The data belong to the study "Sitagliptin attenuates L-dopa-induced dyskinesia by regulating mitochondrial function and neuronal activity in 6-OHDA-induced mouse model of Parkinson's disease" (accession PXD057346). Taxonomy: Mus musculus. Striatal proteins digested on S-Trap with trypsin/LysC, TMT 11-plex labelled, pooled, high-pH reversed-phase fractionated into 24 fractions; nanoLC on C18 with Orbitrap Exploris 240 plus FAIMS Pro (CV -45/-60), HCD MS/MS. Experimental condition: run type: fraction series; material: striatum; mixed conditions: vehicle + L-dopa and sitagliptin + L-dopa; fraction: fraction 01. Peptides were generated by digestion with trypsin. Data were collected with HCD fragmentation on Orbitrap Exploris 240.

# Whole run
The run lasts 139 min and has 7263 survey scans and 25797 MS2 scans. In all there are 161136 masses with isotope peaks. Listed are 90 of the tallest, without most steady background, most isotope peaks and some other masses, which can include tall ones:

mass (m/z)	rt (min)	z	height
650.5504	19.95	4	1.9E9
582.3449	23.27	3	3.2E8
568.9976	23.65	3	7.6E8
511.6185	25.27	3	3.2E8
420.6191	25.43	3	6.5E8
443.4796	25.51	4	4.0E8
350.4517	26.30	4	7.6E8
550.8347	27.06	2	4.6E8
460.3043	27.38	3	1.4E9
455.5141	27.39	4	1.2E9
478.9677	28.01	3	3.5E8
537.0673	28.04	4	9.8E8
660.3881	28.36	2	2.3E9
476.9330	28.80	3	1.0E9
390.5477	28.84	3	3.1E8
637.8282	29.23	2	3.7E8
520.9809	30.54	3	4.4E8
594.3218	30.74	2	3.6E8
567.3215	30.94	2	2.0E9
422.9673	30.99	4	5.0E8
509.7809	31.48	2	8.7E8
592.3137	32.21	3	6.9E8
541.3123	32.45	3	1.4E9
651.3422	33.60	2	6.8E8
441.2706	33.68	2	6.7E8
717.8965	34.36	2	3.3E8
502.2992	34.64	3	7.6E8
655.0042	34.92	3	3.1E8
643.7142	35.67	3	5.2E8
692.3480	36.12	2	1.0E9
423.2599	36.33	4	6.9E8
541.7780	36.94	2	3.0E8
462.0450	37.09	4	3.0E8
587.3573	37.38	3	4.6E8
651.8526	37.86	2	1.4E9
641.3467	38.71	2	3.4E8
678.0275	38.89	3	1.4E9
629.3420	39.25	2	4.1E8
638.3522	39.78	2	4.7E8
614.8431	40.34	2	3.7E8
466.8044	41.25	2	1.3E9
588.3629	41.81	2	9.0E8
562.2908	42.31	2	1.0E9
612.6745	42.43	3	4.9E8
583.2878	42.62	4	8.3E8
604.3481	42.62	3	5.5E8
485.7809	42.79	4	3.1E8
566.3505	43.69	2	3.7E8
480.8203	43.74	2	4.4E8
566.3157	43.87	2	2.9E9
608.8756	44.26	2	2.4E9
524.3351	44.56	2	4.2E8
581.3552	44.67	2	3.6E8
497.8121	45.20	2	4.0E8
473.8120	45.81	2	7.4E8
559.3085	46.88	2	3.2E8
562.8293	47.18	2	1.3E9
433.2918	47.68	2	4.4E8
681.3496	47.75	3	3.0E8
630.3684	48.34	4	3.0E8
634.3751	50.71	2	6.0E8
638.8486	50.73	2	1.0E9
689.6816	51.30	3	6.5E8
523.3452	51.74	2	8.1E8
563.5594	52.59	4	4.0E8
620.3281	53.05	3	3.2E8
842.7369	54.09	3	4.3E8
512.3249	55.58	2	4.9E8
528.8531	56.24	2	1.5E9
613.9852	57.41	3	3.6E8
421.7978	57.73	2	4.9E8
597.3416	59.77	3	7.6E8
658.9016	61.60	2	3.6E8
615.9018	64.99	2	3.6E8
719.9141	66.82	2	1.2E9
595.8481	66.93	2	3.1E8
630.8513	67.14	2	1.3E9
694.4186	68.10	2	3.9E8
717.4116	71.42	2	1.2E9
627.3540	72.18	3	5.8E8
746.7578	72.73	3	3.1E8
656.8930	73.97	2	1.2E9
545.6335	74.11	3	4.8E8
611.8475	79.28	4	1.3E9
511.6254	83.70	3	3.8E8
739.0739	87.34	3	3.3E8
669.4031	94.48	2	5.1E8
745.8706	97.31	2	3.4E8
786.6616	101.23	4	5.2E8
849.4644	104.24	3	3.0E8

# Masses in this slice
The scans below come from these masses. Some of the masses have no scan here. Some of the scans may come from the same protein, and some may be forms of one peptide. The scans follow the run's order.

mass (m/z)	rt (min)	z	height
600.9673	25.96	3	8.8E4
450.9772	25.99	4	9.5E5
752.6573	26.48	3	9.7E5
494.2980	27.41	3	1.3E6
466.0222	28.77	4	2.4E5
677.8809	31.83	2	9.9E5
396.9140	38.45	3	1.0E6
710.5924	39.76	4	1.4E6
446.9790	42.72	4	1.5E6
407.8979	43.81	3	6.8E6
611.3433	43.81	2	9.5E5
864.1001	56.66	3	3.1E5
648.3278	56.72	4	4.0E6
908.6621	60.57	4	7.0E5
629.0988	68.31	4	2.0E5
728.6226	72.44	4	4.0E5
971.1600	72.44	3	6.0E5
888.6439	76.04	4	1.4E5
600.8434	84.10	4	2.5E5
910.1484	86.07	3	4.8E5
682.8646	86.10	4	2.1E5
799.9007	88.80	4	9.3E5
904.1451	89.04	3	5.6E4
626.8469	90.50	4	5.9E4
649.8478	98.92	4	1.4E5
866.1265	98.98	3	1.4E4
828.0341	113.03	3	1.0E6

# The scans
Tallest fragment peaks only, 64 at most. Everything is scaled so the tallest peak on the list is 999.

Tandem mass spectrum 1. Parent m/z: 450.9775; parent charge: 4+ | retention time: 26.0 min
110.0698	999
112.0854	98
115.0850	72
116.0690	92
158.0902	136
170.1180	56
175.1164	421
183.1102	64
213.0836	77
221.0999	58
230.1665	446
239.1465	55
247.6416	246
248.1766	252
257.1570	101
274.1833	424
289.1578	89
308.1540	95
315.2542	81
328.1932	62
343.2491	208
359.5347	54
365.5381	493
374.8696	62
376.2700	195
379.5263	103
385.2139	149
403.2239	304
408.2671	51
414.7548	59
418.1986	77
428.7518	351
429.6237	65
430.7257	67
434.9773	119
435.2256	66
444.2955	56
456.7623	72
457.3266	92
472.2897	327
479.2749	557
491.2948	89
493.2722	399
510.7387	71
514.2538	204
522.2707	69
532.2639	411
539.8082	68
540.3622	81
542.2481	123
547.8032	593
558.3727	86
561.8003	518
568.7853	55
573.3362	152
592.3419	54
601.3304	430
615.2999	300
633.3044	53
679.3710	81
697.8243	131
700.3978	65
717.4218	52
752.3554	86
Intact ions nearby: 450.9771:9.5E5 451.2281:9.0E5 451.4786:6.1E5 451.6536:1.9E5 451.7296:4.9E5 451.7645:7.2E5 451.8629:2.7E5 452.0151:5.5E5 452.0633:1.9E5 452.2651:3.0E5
First choice: (tmt)-LEEVREHM(ox)EEVR
Confidence in the match: high
Lower-ranked matches: n/a
From: Apolipoprotein E (Apoe, P08226)
Identified fragments:
immonium H 110.0698
immonium R-NH3 112.0854
y1-NH3 158.0902
y1 175.1164
cleaved tag 230.1665
y2-NH3 257.1570
y2 274.1833
a1 315.2542
b1 343.2491
b7+++ 374.8696
y3-H2O 385.2139
y3 403.2239
b5++ 428.7518
prec-CH4SO++++ 434.9773
prec-CH4SO++++ isotope 435.2256
a2 444.2955
b2 472.2897
b6++ 493.2722
y4-H2O 514.2538
internal VREH 522.2707
y4 532.2639
y8-H2O++ 542.2481
b7++ 561.8003
a3 573.3362
b3 601.3304
y5-CH4SO 615.2999
b4 700.3978
y6-CH4SO 752.3554

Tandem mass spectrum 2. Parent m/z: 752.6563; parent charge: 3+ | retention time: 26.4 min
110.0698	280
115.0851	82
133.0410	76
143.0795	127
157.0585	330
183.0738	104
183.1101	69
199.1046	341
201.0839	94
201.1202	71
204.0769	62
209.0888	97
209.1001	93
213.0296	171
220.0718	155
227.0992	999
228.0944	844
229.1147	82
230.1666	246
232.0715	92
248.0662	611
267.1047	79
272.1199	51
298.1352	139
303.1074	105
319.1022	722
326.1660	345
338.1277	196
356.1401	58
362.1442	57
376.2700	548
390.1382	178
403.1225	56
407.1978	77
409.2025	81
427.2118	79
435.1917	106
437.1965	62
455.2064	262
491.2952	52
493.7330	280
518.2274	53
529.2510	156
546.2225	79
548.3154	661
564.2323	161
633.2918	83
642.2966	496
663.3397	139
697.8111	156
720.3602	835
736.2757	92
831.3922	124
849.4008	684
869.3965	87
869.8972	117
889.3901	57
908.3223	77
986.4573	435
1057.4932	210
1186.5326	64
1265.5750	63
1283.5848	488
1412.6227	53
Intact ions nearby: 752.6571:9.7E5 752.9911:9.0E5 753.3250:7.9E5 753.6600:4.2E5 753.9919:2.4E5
First choice: SC(cam)AAEPEVEPEAHEGDGDK(tmt)
Confidence in the match: high
Lower-ranked matches: n/a
From: Hepatoma-derived growth factor (Hdgf, P51859)
Identified fragments:
immonium H 110.0698
internal AA-CO 115.0851
immonium C(cam) 133.0410
internal AA 143.0795
internal AE-H2O 183.0738
internal EP-CO 199.1046
internal AE 201.0839
internal EV-CO 201.1202
internal C(cam)A-CO 204.0769
internal EP-H2O 209.0888
internal AH 209.1001
a2 220.0718
internal EP 227.0992
internal EV 229.1147
cleaved tag 230.1666
internal C(cam)A 232.0715
b2 248.0662
internal HE 267.1047
internal AAE 272.1199
internal AEP 298.1352
internal C(cam)AA 303.1074
b3 319.1022
internal PEV 326.1660
internal EPE-H2O 338.1277
internal EPE 356.1401
a4 362.1442
y1 376.2700
b4 390.1382
internal PEAH 435.1917
internal EPEV 455.2064
y2 491.2952
y7++ 493.7330
y8++ 529.2510
y3 548.3154
internal PEAHE 564.2323
y10-H2O++ 633.2918
y10++ 642.2966
y4 663.3397
y11-H2O++ 697.8111
y5 720.3602
y6-H2O 831.3922
y6 849.4008
y14++ 869.3965
y14++ isotope 869.8972
y7 986.4573
y8 1057.4932
y9 1186.5326
y10-H2O 1265.5750
y10 1283.5848
y11 1412.6227

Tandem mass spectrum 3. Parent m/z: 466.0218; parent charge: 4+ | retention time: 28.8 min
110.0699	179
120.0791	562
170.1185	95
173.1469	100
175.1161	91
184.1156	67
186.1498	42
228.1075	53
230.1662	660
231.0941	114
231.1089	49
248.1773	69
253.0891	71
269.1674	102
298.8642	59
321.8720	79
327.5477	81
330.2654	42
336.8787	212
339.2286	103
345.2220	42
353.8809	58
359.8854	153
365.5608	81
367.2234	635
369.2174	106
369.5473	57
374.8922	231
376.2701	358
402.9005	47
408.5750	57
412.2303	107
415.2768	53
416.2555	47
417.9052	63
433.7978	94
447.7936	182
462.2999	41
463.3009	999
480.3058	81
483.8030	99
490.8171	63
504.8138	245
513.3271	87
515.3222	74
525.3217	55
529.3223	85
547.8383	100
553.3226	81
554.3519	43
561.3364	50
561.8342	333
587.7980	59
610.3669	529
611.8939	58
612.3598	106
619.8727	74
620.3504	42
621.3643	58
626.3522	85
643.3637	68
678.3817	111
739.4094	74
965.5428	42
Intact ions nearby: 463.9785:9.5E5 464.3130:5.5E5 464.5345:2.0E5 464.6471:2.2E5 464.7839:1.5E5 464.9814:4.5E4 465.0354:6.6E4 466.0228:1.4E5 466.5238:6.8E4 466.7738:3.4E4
First choice: (tmt)-HLGK(tmt)NNEFSK(tmt)
Confidence in the match: high
Lower-ranked matches: n/a
From: PH and SEC7 domain-containing protein 3 (Psd3, Q2PFD7)
Identified fragments:
immonium H 110.0699
immonium F 120.0791
b1++ 184.1156
cleaved tag 230.1662
b3++ 269.1674
b4+++ 298.8642
b5+++ 336.8787
a1 339.2286
b1 367.2234
b6+++ 374.8922
y1 376.2701
b7+++ 417.9052
b4++ 447.7936
b2-H2O 462.2999
y2 463.3009
b2 480.3058
b5++ 504.8138
internal GK(tmt)N 529.3223
b6-NH3++ 553.3226
b6++ 561.8342
y3 610.3669
b7++ 626.3522
internal GK(tmt)NN 643.3637
y4 739.4094

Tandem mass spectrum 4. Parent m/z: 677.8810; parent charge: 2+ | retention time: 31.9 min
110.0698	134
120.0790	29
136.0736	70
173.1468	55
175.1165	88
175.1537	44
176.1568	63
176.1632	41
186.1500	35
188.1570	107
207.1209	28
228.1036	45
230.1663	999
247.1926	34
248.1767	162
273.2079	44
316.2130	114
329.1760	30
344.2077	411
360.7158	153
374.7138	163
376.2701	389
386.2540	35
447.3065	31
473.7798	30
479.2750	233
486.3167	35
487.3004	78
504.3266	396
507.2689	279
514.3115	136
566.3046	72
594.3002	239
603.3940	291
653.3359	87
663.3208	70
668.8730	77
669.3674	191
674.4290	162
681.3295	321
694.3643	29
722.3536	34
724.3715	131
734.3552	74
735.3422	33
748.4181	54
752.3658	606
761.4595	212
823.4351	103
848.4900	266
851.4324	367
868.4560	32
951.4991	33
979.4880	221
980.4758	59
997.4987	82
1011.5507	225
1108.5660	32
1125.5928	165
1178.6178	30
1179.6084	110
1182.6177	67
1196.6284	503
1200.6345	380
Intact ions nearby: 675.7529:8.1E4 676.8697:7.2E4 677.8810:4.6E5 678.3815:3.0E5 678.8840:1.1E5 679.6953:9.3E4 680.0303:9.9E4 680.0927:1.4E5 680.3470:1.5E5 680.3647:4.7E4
First choice: (tmt)-NYSSAVQK(tmt)
Confidence in the match: high
Lower-ranked matches: n/a
From: Oligophrenin-1 (Ophn1, Q99J31)
Identified fragments:
immonium Y 136.0736
cleaved tag 230.1663
a1 316.2130
b1 344.2077
y1 376.2701
a2 479.2750
y2-H2O 486.3167
y2-NH3 487.3004
y2 504.3266
b2 507.2689
a3 566.3046
b3 594.3002
y3 603.3940
a4 653.3359
b4-H2O 663.3208
prec-H2O++ 668.8730
prec-NH3++ 669.3674
y4 674.4290
b4 681.3295
a5 724.3715
b5-H2O 734.3552
b5-NH3 735.3422
b5 752.3658
y5 761.4595
a6 823.4351
y6 848.4900
b6 851.4324
a7 951.4991
b7 979.4880
y7 1011.5507

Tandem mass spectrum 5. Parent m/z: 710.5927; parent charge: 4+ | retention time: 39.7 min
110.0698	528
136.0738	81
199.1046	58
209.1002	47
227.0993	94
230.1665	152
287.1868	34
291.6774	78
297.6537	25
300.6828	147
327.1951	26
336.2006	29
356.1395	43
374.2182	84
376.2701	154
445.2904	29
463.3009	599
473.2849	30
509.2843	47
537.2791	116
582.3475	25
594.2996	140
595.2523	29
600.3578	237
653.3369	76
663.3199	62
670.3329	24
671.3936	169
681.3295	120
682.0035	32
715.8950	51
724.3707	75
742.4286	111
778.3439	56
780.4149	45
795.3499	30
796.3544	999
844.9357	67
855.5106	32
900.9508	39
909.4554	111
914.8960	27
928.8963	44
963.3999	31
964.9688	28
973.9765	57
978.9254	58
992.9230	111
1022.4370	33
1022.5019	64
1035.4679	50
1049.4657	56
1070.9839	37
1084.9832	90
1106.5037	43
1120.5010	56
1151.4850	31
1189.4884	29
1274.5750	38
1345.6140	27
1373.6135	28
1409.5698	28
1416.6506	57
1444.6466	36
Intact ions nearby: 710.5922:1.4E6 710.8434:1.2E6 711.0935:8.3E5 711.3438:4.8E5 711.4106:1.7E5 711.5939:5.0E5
First choice: (tmt)-GSYGSDPEEEEYRQQLAAHSK(tmt)
Confidence in the match: high
Lower-ranked matches: n/a
From: Tight junction protein 2 (Tjp2, Q9Z0U1)
Identified fragments:
immonium H 110.0698
immonium Y 136.0738
internal PE-CO 199.1046
internal AH 209.1002
internal PE 227.0993
cleaved tag 230.1665
b1 287.1868
y3-H2O++ 291.6774
y3++ 300.6828
y4-H2O++ 327.1951
y4++ 336.2006
internal PEE 356.1395
b2 374.2182
y1 376.2701
y2-H2O 445.2904
y2 463.3009
a3 509.2843
b3 537.2791
y3-H2O 582.3475
b4 594.2996
y3 600.3578
a5 653.3369
b5-H2O 663.3199
y4 671.3936
b5 681.3295
y15+++ 682.0035
y10++ 715.8950
y5 742.4286
b6-H2O 778.3439
y11++ 780.4149
b6 796.3544
y12++ 844.9357
y6 855.5106
y13-NH3++ 900.9508
y13++ 909.4554
b14++ 928.8963
y14-H2O++ 964.9688
y14++ 973.9765
b15++ 992.9230
b8 1022.4370
y15++ 1022.5019
b16++ 1049.4657
b17++ 1084.9832
b18++ 1120.5010
b9 1151.4850
b11 1409.5698

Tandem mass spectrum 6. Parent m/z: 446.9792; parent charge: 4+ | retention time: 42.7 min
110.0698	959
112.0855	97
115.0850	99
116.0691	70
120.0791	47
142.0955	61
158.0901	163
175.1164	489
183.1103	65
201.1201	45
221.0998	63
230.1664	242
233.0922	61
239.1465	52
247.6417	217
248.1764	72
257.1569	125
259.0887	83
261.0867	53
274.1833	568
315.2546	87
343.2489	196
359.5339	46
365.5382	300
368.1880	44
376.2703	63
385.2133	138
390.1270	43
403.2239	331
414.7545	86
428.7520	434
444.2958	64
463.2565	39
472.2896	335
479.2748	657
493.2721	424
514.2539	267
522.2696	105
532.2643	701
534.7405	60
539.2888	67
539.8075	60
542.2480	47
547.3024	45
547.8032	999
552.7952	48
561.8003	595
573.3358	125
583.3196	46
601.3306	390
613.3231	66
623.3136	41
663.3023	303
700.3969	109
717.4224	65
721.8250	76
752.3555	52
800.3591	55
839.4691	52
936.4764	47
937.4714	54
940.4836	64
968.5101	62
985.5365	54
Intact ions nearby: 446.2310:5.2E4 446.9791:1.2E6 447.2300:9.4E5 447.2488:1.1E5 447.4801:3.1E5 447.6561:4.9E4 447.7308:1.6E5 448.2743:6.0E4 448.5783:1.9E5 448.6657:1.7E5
Against scan 1, this peptide measures about 15.99 Da lighter. The peaks in common include scan 1's b4, b5++, b6++, b7++, y1, y2, y3 and y4.
First choice: (tmt)-LEEVREHMEEVR
Confidence in the match: high
Lower-ranked matches: n/a
From: Apolipoprotein E (Apoe, P08226)
Identified fragments:
immonium H 110.0698
immonium R-NH3 112.0855
y1-NH3 158.0901
y1 175.1164
cleaved tag 230.1664
internal ME-CO 233.0922
y2-NH3 257.1569
internal EE 259.0887
internal ME 261.0867
y2 274.1833
a1 315.2546
b1 343.2489
y3-H2O 385.2133
internal MEE 390.1270
y3 403.2239
b5++ 428.7520
a2 444.2958
b2 472.2896
b6++ 493.2721
y4-H2O 514.2539
internal VREH 522.2696
y4 532.2643
y8-NH3++ 534.7405
b7-H2O++ 552.7952
b7++ 561.8003
a3 573.3358
b3-H2O 583.3196
b3 601.3306
y5 663.3023
b4 700.3969
y11++ 721.8250
y6 800.3591
b5-NH3 839.4691
b6-NH3 968.5101
b6 985.5365

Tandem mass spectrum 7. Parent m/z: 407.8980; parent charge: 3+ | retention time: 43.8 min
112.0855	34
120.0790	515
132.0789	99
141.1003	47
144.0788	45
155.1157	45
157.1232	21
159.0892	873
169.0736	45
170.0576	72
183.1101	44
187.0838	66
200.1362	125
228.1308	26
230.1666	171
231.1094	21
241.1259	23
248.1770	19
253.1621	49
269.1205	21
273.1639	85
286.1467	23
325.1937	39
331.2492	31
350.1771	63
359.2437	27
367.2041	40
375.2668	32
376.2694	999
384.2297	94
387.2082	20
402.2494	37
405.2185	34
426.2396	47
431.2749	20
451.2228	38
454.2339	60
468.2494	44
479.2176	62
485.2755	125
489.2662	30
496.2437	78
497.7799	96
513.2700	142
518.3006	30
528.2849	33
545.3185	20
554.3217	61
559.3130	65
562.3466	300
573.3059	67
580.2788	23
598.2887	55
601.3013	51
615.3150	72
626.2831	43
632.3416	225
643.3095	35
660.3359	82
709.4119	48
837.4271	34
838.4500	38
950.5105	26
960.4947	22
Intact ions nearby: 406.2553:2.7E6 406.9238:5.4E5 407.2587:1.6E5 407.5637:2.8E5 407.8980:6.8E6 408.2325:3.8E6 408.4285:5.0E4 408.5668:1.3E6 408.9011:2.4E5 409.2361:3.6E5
First choice: NLREFWK(tmt)
Confidence in the match: high
Lower-ranked matches: n/a
From: Isovaleryl-CoA dehydrogenase, mitochondrial (Ivd, Q9JHI5)
Identified fragments:
immonium R-NH3 112.0855
immonium F 120.0790
immonium W 159.0892
a2 200.1362
b2 228.1308
cleaved tag 230.1666
y2-NH3++ 273.1639
internal RE 286.1467
y1-NH3 359.2437
b3-NH3 367.2041
y1 376.2694
b3 384.2297
a4 485.2755
y5-NH3++ 489.2662
b4-NH3 496.2437
y5++ 497.7799
b4 513.2700
y2-NH3 545.3185
y6++ 554.3217
y2 562.3466
a5 632.3416
b5-NH3 643.3095
b5 660.3359
y3 709.4119
y4 838.4500

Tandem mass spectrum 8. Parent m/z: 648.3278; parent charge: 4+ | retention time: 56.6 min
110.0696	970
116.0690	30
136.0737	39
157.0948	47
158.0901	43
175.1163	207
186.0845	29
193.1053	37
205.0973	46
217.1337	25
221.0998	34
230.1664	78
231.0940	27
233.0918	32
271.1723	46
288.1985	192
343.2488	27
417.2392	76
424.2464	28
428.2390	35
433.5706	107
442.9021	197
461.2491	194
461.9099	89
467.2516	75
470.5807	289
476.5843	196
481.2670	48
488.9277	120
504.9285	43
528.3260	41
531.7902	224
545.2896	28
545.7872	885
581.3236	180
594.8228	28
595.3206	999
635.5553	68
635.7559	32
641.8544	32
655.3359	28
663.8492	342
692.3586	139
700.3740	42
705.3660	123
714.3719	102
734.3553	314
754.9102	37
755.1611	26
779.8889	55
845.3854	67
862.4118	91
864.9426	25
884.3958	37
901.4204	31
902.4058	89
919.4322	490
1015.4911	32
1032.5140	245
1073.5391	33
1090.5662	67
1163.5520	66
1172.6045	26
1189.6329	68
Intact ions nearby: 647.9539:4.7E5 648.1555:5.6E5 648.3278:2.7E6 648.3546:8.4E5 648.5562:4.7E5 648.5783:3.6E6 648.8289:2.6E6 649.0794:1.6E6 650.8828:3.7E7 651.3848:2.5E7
First choice: (tmt)-LGQYRNEVHTMLGQSTEEIR
Confidence in the match: high
Lower-ranked matches: n/a
From: Apolipoprotein E (Apoe, P08226)
Identified fragments:
immonium H 110.0696
immonium Y 136.0737
y1-NH3 158.0901
y1 175.1163
internal GQ 186.0845
internal TM-CO 205.0973
cleaved tag 230.1664
internal TE 231.0940
internal TM 233.0918
y2-NH3 271.1723
y2 288.1985
b1 343.2488
y3 417.2392
b5++ 424.2464
b9+++ 442.9021
b10+++ 476.5843
b6++ 481.2670
b3 528.3260
b7++ 545.7872
b8++ 595.3206
b9-NH3++ 655.3359
b9++ 663.8492
b10-H2O++ 705.3660
b10++ 714.3719
y6 734.3553
b11++ 779.8889
y7-NH3 845.3854
y7 862.4118
b13++ 864.9426
y8-H2O 901.4204
y8-NH3 902.4058
y8 919.4322
y9-NH3 1015.4911
y9 1032.5140
b7-NH3 1073.5391
b7 1090.5662
y10 1163.5520
b8-NH3 1172.6045
b8 1189.6329

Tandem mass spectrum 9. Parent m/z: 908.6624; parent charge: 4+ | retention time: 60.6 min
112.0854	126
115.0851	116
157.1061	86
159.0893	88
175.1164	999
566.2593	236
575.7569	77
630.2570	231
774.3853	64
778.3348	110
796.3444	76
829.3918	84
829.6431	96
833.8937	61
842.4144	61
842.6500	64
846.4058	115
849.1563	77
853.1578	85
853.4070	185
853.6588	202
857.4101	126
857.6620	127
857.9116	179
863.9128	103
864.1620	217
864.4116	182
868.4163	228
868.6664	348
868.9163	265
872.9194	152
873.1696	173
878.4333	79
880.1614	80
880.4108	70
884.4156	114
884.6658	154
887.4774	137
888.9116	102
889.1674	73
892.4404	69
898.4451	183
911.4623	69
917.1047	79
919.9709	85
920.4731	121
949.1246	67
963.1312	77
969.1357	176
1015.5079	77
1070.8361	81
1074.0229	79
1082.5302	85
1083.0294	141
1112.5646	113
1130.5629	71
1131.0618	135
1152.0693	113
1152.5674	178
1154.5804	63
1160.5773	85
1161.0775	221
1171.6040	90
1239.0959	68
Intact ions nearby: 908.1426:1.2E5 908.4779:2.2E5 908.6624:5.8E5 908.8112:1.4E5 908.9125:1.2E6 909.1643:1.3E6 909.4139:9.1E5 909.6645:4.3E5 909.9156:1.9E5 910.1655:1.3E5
First choice: no confident match

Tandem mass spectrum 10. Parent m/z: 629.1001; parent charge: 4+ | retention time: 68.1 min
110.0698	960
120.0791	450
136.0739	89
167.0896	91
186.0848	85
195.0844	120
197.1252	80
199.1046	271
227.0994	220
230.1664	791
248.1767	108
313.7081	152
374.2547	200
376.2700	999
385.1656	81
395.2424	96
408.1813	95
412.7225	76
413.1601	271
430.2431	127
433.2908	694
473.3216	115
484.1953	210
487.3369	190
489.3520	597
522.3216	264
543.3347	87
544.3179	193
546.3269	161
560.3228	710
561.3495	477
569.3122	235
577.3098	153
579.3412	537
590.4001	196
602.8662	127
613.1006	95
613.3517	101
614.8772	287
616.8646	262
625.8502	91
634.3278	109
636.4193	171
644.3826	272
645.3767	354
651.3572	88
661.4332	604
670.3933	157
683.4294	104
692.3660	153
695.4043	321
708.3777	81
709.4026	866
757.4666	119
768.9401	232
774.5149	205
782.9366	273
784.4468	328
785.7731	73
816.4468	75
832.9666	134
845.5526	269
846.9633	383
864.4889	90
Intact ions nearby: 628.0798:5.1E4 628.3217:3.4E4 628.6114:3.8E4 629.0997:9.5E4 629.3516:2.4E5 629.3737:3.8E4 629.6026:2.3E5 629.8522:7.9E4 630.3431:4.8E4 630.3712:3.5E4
First choice: (tmt)-EAFGQK(tmt)IGQFQLM(ox)QGK(tmt)
Confidence in the match: high
Lower-ranked matches: n/a
From: Isovaleryl-CoA dehydrogenase, mitochondrial (Ivd, Q9JHI5)
Identified fragments:
immonium F 120.0791
cleaved tag 230.1664
y1 376.2700
b2 430.2431
y2 433.2908
y3-H2O 543.3347
y3-NH3 544.3179
b6++ 560.3228
y3 561.3495
b3 577.3098
prec-CH4SO++++ 613.1006
prec-CH4SO++++ isotope 613.3517
b7++ 616.8646
b4 634.3278
y4-CH4SO 644.3826
b8++ 645.3767
y4 708.3777
b9++ 709.4026
y5-CH4SO 757.4666
b10++ 782.9366
b11++ 846.9633

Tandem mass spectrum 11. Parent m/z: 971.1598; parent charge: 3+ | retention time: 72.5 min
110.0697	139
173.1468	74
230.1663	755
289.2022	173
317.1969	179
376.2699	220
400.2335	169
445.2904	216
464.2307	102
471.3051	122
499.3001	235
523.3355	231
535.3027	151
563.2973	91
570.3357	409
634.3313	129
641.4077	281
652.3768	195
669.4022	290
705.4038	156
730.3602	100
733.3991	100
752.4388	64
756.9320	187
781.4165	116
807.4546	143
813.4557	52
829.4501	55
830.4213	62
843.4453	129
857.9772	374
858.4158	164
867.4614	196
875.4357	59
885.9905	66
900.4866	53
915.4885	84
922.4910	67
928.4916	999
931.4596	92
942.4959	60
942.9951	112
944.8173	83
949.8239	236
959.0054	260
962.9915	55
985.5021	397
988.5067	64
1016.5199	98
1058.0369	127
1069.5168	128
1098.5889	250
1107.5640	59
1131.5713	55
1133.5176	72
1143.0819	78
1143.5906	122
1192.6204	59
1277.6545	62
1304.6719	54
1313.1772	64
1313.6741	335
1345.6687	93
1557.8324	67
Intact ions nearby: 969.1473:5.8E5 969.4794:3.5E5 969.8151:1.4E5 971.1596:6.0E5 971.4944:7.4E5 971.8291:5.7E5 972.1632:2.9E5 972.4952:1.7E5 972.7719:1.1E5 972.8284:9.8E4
First choice: (tmt)-SM(ox)VAVM(ox)DSDTTGK(tmt)LGFEEFK(tmt)
Confidence in the match: high
Lower-ranked matches: n/a
From: Calpain small subunit 1 (Capns1, O88456)
Identified fragments:
cleaved tag 230.1663
a1 289.2022
b1 317.1969
y1 376.2699
b2-CH4SO 400.2335
b2 464.2307
b3-CH4SO 499.3001
y2 523.3355
a3 535.3027
b3 563.2973
b4-CH4SO 570.3357
b4 634.3313
y3 652.3768
b5-CH4SO 669.4022
a5 705.4038
b5 733.3991
y9++ 756.9320
y4 781.4165
y10++ 807.4546
y11++ 857.9772
y12++ 915.4885
b7-CH4SO 931.4596
prec-CH4SO+++ 949.8239
y13++ 959.0054
y6 985.5021
y14++ 1016.5199
y7 1098.5889
b9-CH4SO 1133.5176

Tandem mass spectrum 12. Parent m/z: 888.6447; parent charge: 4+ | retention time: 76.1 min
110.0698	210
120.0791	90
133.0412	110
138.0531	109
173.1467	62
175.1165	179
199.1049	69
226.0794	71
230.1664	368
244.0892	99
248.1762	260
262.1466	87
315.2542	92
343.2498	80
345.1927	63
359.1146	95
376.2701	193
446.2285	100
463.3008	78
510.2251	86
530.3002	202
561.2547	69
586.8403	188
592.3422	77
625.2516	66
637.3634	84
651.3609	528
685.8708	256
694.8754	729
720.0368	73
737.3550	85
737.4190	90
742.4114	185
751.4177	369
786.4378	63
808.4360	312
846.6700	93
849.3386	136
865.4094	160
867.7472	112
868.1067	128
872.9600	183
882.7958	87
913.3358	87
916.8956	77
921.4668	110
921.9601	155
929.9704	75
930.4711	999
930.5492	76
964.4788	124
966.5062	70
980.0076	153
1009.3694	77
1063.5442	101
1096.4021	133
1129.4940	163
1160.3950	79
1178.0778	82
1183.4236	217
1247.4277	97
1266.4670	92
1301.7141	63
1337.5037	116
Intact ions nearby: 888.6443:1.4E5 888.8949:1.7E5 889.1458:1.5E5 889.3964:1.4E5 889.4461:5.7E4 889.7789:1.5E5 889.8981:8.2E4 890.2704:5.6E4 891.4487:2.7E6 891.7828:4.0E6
First choice: (tmt)-DVK(tmt)EELESINEDVQAM(ox)SSC(cam)C(cam)QDM(ox)TSR
Confidence in the match: high
Lower-ranked matches: n/a
From: Conserved oligomeric Golgi complex subunit 6 (Cog6, Q8R3I3)
Identified fragments:
immonium C(cam) 133.0412
y1 175.1165
internal NE-H2O 226.0794
cleaved tag 230.1664
internal NE 244.0892
y2 262.1466
b1 345.1927
internal NED 359.1146
y4-CH4SO 446.2285
y4 510.2251
b5++ 530.3002
y5-CH4SO 561.2547
b6++ 586.8403
y5 625.2516
b7++ 651.3609
b8-H2O++ 685.8708
b8++ 694.8754
b9-H2O++ 742.4114
b9++ 751.4177
b10++ 808.4360
y7-CH4SO 849.3386
b11++ 872.9600
y7 913.3358
b12-H2O++ 921.4668
b12-NH3++ 921.9601
b12++ 930.4711
b4 930.5492
b13++ 980.0076
y8-CH4SO 1009.3694
y9-CH4SO 1096.4021
y9 1160.3950
y10-CH4SO 1183.4236
y10 1247.4277
b7 1301.7141

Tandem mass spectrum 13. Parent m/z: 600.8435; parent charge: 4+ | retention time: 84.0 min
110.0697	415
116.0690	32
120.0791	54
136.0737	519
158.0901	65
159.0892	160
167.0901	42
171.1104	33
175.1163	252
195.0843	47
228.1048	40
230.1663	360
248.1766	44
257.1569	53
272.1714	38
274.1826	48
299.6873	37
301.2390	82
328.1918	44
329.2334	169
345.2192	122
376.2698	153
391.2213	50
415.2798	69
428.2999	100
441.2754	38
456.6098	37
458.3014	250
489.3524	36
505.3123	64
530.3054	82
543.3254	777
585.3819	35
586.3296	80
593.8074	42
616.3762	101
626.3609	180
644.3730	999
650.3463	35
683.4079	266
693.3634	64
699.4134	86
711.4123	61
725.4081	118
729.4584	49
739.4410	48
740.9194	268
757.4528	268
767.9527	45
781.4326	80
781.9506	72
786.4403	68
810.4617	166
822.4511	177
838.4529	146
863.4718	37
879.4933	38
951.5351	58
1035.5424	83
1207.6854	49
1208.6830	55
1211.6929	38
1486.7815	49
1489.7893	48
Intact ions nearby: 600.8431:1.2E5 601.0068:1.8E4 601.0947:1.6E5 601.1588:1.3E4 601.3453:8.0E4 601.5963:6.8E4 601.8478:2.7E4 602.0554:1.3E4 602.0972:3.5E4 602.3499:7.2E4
First choice: (tmt)-VVDTLYDGK(tmt)LGHWLAVR
Confidence in the match: high
Lower-ranked matches: n/a
From: Tight junction protein 2 (Tjp2, Q9Z0U1)
Identified fragments:
immonium H 110.0697
immonium Y 136.0737
y1-NH3 158.0901
immonium W 159.0892
internal GH-CO 167.0901
internal LG 171.1104
y1 175.1163
internal GH 195.0843
cleaved tag 230.1663
y2-NH3 257.1569
y2 274.1826
a1 301.2390
y3-NH3 328.1918
b1 329.2334
y3 345.2192
y6++ 391.2213
internal GK(tmt) 415.2798
b2 428.2999
y4-NH3 441.2754
y4 458.3014
internal DGK(tmt) 530.3054
b3 543.3254
internal GK(tmt)LG 585.3819
b12+++ 586.3296
a4 616.3762
b4-H2O 626.3609
b4 644.3730
y10++ 683.4079
internal YDGK(tmt) 693.3634
b9++ 725.4081
a5 729.4584
b5-H2O 739.4410
y11++ 740.9194
b5 757.4528
y6 781.4326
b10++ 781.9506
b11++ 810.4617
y12++ 822.4511
y7 838.4529
y8 951.5351
b7 1035.5424

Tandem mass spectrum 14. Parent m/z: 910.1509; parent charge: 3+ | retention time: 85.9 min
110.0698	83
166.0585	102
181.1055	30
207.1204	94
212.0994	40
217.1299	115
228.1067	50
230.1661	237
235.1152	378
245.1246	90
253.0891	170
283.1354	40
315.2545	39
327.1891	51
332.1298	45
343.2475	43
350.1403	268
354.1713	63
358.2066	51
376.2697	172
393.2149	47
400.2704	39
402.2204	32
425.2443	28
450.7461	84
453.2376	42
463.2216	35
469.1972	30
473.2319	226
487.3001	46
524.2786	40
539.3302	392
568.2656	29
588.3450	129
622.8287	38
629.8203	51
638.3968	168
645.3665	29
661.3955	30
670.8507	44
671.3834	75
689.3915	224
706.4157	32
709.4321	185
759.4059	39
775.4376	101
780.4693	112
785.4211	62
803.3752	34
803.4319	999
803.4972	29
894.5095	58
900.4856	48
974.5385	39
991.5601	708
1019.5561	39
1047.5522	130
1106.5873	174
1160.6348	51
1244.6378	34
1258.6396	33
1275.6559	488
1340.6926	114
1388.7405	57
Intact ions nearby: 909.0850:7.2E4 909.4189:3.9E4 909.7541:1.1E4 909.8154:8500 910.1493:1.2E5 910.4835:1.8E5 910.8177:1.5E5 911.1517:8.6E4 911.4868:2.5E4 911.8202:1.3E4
First choice: (tmt)-IGSTTNPFLDIPHDPNAAVYK(tmt)
Confidence in the match: high
Lower-ranked matches: n/a
From: PH and SEC7 domain-containing protein 3 (Psd3, Q2PFD7)
Identified fragments:
immonium H 110.0698
internal PH-CO 207.1204
internal NP 212.0994
internal PF-CO 217.1299
cleaved tag 230.1661
internal PH 235.1152
internal PF 245.1246
internal HD 253.0891
internal PNA 283.1354
a1 315.2545
b1 343.2475
internal PHD 350.1403
internal PNAA 354.1713
internal PFL 358.2066
y1 376.2697
b2 400.2704
internal PNAAV 453.2376
internal DIPH 463.2216
internal PFLD 473.2319
b3 487.3001
y2 539.3302
b4 588.3450
y3 638.3968
a5 661.3955
y10++ 670.8507
b5-H2O 671.3834
b5 689.3915
y4 709.4321
a6 775.4376
y5 780.4693
b6-H2O 785.4211
b6 803.4319
y6 894.5095
b7 900.4856
y7-NH3 974.5385
y7 991.5601
a8 1019.5561
b8 1047.5522
y8 1106.5873
b9 1160.6348
b10-NH3 1258.6396
b10 1275.6559
y10 1340.6926
b11 1388.7405

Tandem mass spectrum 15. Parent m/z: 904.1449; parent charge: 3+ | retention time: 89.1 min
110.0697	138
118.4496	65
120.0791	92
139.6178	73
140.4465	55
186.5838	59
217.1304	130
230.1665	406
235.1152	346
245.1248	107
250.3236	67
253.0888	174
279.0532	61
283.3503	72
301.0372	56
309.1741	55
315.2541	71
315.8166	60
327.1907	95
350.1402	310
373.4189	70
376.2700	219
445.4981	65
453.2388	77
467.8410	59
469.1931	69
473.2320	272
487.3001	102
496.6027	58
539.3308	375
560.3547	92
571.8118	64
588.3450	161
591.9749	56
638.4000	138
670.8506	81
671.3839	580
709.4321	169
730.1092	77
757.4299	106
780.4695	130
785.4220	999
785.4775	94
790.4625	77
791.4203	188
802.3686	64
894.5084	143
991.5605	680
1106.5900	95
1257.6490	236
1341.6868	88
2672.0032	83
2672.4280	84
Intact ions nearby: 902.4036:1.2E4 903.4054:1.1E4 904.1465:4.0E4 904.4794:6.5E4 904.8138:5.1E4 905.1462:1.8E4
Compared with scan 14, this peptide measures about 18.02 Da lighter. The peaks in common include scan 14's y2, y3, y4, y5, y6, y7, y8 and y10++. Shifted by that mass: that scan's b5 to 671.3839, b6 to 785.4220, b10 to 1257.6490.
First choice: (tmt)-IGSTT(-h2o)NPFLDIPHDPNAAVYK(tmt)
Confidence in the match: fairly high
Lower-ranked matches: n/a
From: PH and SEC7 domain-containing protein 3 (Psd3, Q2PFD7)
Identified fragments:
immonium H 110.0697
immonium F 120.0791
internal PF-CO 217.1304
cleaved tag 230.1665
internal PH 235.1152
internal PF 245.1248
internal HD 253.0888
a1 315.2541
internal PHD 350.1402
y1 376.2700
internal PNAAV 453.2388
internal PFLD 473.2320
b3 487.3001
y2 539.3308
a4 560.3547
b4 588.3450
y3 638.4000
y10++ 670.8506
b5 671.3839
y4 709.4321
a6 757.4299
y5 780.4695
b6 785.4220
y6 894.5084
y7 991.5605
y8 1106.5900
b10 1257.6490

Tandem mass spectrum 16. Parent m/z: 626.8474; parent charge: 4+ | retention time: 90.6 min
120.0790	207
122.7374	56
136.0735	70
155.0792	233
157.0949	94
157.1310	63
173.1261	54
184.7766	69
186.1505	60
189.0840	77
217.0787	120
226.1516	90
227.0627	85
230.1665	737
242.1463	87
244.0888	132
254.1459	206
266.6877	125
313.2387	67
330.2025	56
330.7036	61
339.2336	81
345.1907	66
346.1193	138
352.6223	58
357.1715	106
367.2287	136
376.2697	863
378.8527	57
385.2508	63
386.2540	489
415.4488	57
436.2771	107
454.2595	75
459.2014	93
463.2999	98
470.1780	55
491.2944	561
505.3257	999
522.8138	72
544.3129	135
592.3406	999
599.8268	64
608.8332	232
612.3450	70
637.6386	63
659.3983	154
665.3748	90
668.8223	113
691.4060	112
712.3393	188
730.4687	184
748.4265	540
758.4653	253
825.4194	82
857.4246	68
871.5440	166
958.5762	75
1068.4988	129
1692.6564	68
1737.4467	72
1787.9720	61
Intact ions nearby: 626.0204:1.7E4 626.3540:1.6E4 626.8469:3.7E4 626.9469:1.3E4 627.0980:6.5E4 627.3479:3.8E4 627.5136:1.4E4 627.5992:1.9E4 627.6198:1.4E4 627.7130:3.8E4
First choice: FK(tmt)PGVISEELQDALGVTDK(tmt)
Confidence in the match: high
Lower-ranked matches: n/a
From: Zinc finger CCHC domain-containing protein 8 (Zcchc8, Q9CYA6)
Identified fragments:
immonium F 120.0790
internal PG 155.0792
internal GV 157.0949
internal SE-CO 189.0840
internal SE 217.0787
cleaved tag 230.1665
internal LQ 242.1463
internal QD 244.0888
internal PGV 254.1459
b4++ 330.2025
internal SEE 346.1193
internal LQD 357.1715
internal PGVI 367.2287
y1 376.2697
b6++ 436.2771
internal PGVIS 454.2595
internal ISEE 459.2014
y2 491.2944
b2 505.3257
b8++ 544.3129
y3 592.3406
b9-H2O++ 599.8268
b9++ 608.8332
b4 659.3983
b10++ 665.3748
y4 691.4060
a5 730.4687
y5 748.4265
b5 758.4653
b6 871.5440
b7 958.5762

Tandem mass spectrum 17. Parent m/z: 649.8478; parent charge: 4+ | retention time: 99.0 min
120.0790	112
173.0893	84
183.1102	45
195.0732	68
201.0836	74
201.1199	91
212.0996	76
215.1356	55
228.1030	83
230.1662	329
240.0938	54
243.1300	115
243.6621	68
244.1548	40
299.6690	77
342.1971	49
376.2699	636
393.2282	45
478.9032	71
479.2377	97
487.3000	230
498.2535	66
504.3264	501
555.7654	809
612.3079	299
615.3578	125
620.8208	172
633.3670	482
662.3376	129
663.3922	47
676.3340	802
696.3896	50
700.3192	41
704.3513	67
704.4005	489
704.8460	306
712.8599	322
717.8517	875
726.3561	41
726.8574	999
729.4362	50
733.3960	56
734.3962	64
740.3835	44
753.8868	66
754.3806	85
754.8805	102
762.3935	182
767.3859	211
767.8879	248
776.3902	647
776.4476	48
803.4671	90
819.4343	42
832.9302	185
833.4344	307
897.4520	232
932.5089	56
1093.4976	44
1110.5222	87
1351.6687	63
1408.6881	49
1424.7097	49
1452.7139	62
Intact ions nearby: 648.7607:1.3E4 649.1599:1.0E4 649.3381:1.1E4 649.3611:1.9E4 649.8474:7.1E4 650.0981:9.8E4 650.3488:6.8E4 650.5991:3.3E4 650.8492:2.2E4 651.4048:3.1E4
First choice: (tmt)-YFRPSDDLQTVLEVAEQK(tmt)
Confidence in the match: high
Lower-ranked matches: n/a
From: UBX domain-containing protein 10 (Ubxn10, Q8BG34)
Identified fragments:
immonium F 120.0790
internal AE-CO 173.0893
internal TV-H2O 183.1102
internal AE 201.0836
internal TV 201.1199
internal LE-CO 215.1356
cleaved tag 230.1662
internal LE 243.1300
y2-NH3++ 244.1548
internal VLE 342.1971
y1 376.2699
b1 393.2282
y2-NH3 487.3000
b6++ 498.2535
y2 504.3264
b7++ 555.7654
b8++ 612.3079
y3-H2O 615.3578
y3 633.3670
b9++ 676.3340
b3 696.3896
y4 704.4005
b10-H2O++ 717.8517
b10++ 726.8574
b11-H2O++ 767.3859
b11-H2O++ isotope 767.8879
b11++ 776.3902
y5 803.4671
b12++ 832.9302
b12++ isotope 833.4344
b13++ 897.4520
y6 932.5089
b7-NH3 1093.4976
b7 1110.5222
b9 1351.6687
a10 1424.7097
b10 1452.7139

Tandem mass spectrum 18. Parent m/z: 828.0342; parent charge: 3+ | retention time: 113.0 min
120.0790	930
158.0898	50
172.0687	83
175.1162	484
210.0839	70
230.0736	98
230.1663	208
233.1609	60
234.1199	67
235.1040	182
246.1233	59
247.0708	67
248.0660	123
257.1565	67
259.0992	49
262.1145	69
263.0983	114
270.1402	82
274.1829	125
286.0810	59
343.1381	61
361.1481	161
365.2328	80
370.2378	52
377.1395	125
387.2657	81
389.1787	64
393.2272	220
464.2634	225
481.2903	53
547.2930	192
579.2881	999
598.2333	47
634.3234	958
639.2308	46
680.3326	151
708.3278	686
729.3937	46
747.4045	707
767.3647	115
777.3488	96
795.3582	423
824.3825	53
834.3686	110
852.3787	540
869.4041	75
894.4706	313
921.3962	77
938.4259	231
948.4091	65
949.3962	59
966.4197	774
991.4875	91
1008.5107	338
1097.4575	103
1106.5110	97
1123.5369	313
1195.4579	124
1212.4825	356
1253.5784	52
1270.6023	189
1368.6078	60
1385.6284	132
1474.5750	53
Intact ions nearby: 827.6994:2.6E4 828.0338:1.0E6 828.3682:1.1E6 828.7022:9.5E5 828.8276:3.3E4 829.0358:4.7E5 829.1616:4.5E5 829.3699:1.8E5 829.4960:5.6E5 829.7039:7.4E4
First choice: (tmt)-YADESGNMDFDNFISC(cam)LVR
Confidence in the match: high
Lower-ranked matches: n/a
From: Calpain small subunit 1 (Capns1, O88456)
Identified fragments:
immonium F 120.0790
y1-NH3 158.0898
internal GN 172.0687
y1 175.1162
internal DN 230.0736
cleaved tag 230.1663
internal NF-CO 234.1199
internal DF-CO 235.1040
internal MD 247.0708
internal SC(cam) 248.0660
y2-NH3 257.1565
internal SGN 259.0992
internal NF 262.1145
internal DF 263.0983
y2 274.1829
internal ISC(cam)-H2O 343.1381
internal ISC(cam) 361.1481
a1 365.2328
y3-NH3 370.2378
internal FDN 377.1395
y3 387.2657
b1 393.2272
b2 464.2634
y4 547.2930
b3 579.2881
y5 634.3234
a4 680.3326
b4 708.3278
y6-H2O 729.3937
y6 747.4045
a5 767.3647
b5-H2O 777.3488
b5 795.3582
a6 824.3825
b6-H2O 834.3686
b6 852.3787
y7 894.4706
a7 938.4259
b7-H2O 948.4091
b7-NH3 949.3962
b7 966.4197
y8-NH3 991.4875
y8 1008.5107
b8 1097.4575
y9-NH3 1106.5110
y9 1123.5369
b9-NH3 1195.4579
b9 1212.4825
y10-NH3 1253.5784
y10 1270.6023
y11-NH3 1368.6078
y11 1385.6284
b11 1474.5750

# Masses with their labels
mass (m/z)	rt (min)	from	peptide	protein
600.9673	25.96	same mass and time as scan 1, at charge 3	(tmt)-LEEVREHM(ox)EEVR	Apoe
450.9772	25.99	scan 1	(tmt)-LEEVREHM(ox)EEVR	Apoe
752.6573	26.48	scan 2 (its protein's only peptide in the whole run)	SC(cam)AAEPEVEPEAHEGDGDK(tmt)	Hdgf (rests on one peptide)
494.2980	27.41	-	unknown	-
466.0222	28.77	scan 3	(tmt)-HLGK(tmt)NNEFSK(tmt)	Psd3
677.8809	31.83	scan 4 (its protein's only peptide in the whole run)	(tmt)-NYSSAVQK(tmt)	Ophn1 (rests on one peptide)
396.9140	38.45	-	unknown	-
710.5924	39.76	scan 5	(tmt)-GSYGSDPEEEEYRQQLAAHSK(tmt)	Tjp2
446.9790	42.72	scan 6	(tmt)-LEEVREHMEEVR	Apoe
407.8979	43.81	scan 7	NLREFWK(tmt)	Ivd
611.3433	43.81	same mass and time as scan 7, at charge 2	NLREFWK(tmt)	Ivd
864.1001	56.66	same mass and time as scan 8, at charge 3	(tmt)-LGQYRNEVHTMLGQSTEEIR	Apoe
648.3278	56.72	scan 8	(tmt)-LGQYRNEVHTMLGQSTEEIR	Apoe
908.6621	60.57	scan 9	unknown	-
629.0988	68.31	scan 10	(tmt)-EAFGQK(tmt)IGQFQLM(ox)QGK(tmt)	Ivd
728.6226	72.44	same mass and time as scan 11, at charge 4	(tmt)-SM(ox)VAVM(ox)DSDTTGK(tmt)LGFEEFK(tmt)	Capns1
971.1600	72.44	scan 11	(tmt)-SM(ox)VAVM(ox)DSDTTGK(tmt)LGFEEFK(tmt)	Capns1
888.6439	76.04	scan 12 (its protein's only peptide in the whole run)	(tmt)-DVK(tmt)EELESINEDVQAM(ox)SSC(cam)C(cam)QDM(ox)TSR	Cog6 (rests on one peptide)
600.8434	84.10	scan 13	(tmt)-VVDTLYDGK(tmt)LGHWLAVR	Tjp2
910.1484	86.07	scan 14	(tmt)-IGSTTNPFLDIPHDPNAAVYK(tmt)	Psd3
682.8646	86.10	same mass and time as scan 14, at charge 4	(tmt)-IGSTTNPFLDIPHDPNAAVYK(tmt)	Psd3
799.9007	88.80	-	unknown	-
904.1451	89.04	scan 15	(tmt)-IGSTT(-h2o)NPFLDIPHDPNAAVYK(tmt)	Psd3
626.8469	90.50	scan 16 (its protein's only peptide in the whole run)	FK(tmt)PGVISEELQDALGVTDK(tmt)	Zcchc8 (rests on one peptide)
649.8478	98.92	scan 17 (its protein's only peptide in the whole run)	(tmt)-YFRPSDDLQTVLEVAEQK(tmt)	Ubxn10 (rests on one peptide)
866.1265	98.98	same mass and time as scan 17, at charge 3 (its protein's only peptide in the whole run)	(tmt)-YFRPSDDLQTVLEVAEQK(tmt)	Ubxn10 (rests on one peptide)
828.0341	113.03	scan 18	(tmt)-YADESGNMDFDNFISC(cam)LVR	Capns1

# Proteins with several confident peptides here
- Scans 1, 6 and 8: 2 peptides of Apolipoprotein E (Apoe, P08226). These scans cover residues 125-144 and 239-250 of its 311 residues.
- Scans 3, 14 and 15: 2 peptides of PH and SEC7 domain-containing protein 3 (Psd3, Q2PFD7). These scans cover residues 595-604 and 757-777 of its 1037 residues.
- Scans 5 and 13: 2 peptides of Tight junction protein 2 (Tjp2, Q9Z0U1). These scans cover residues 613-629 and 1132-1152 of its 1167 residues.
- Scans 7 and 10: 2 peptides of Isovaleryl-CoA dehydrogenase, mitochondrial (Ivd, Q9JHI5). These scans cover residues 77-83 and 311-326 of its 424 residues.
- Scans 11 and 18: 2 peptides of Calpain small subunit 1 (Capns1, O88456). These scans cover residues 146-165 and 217-235 of its 268 residues.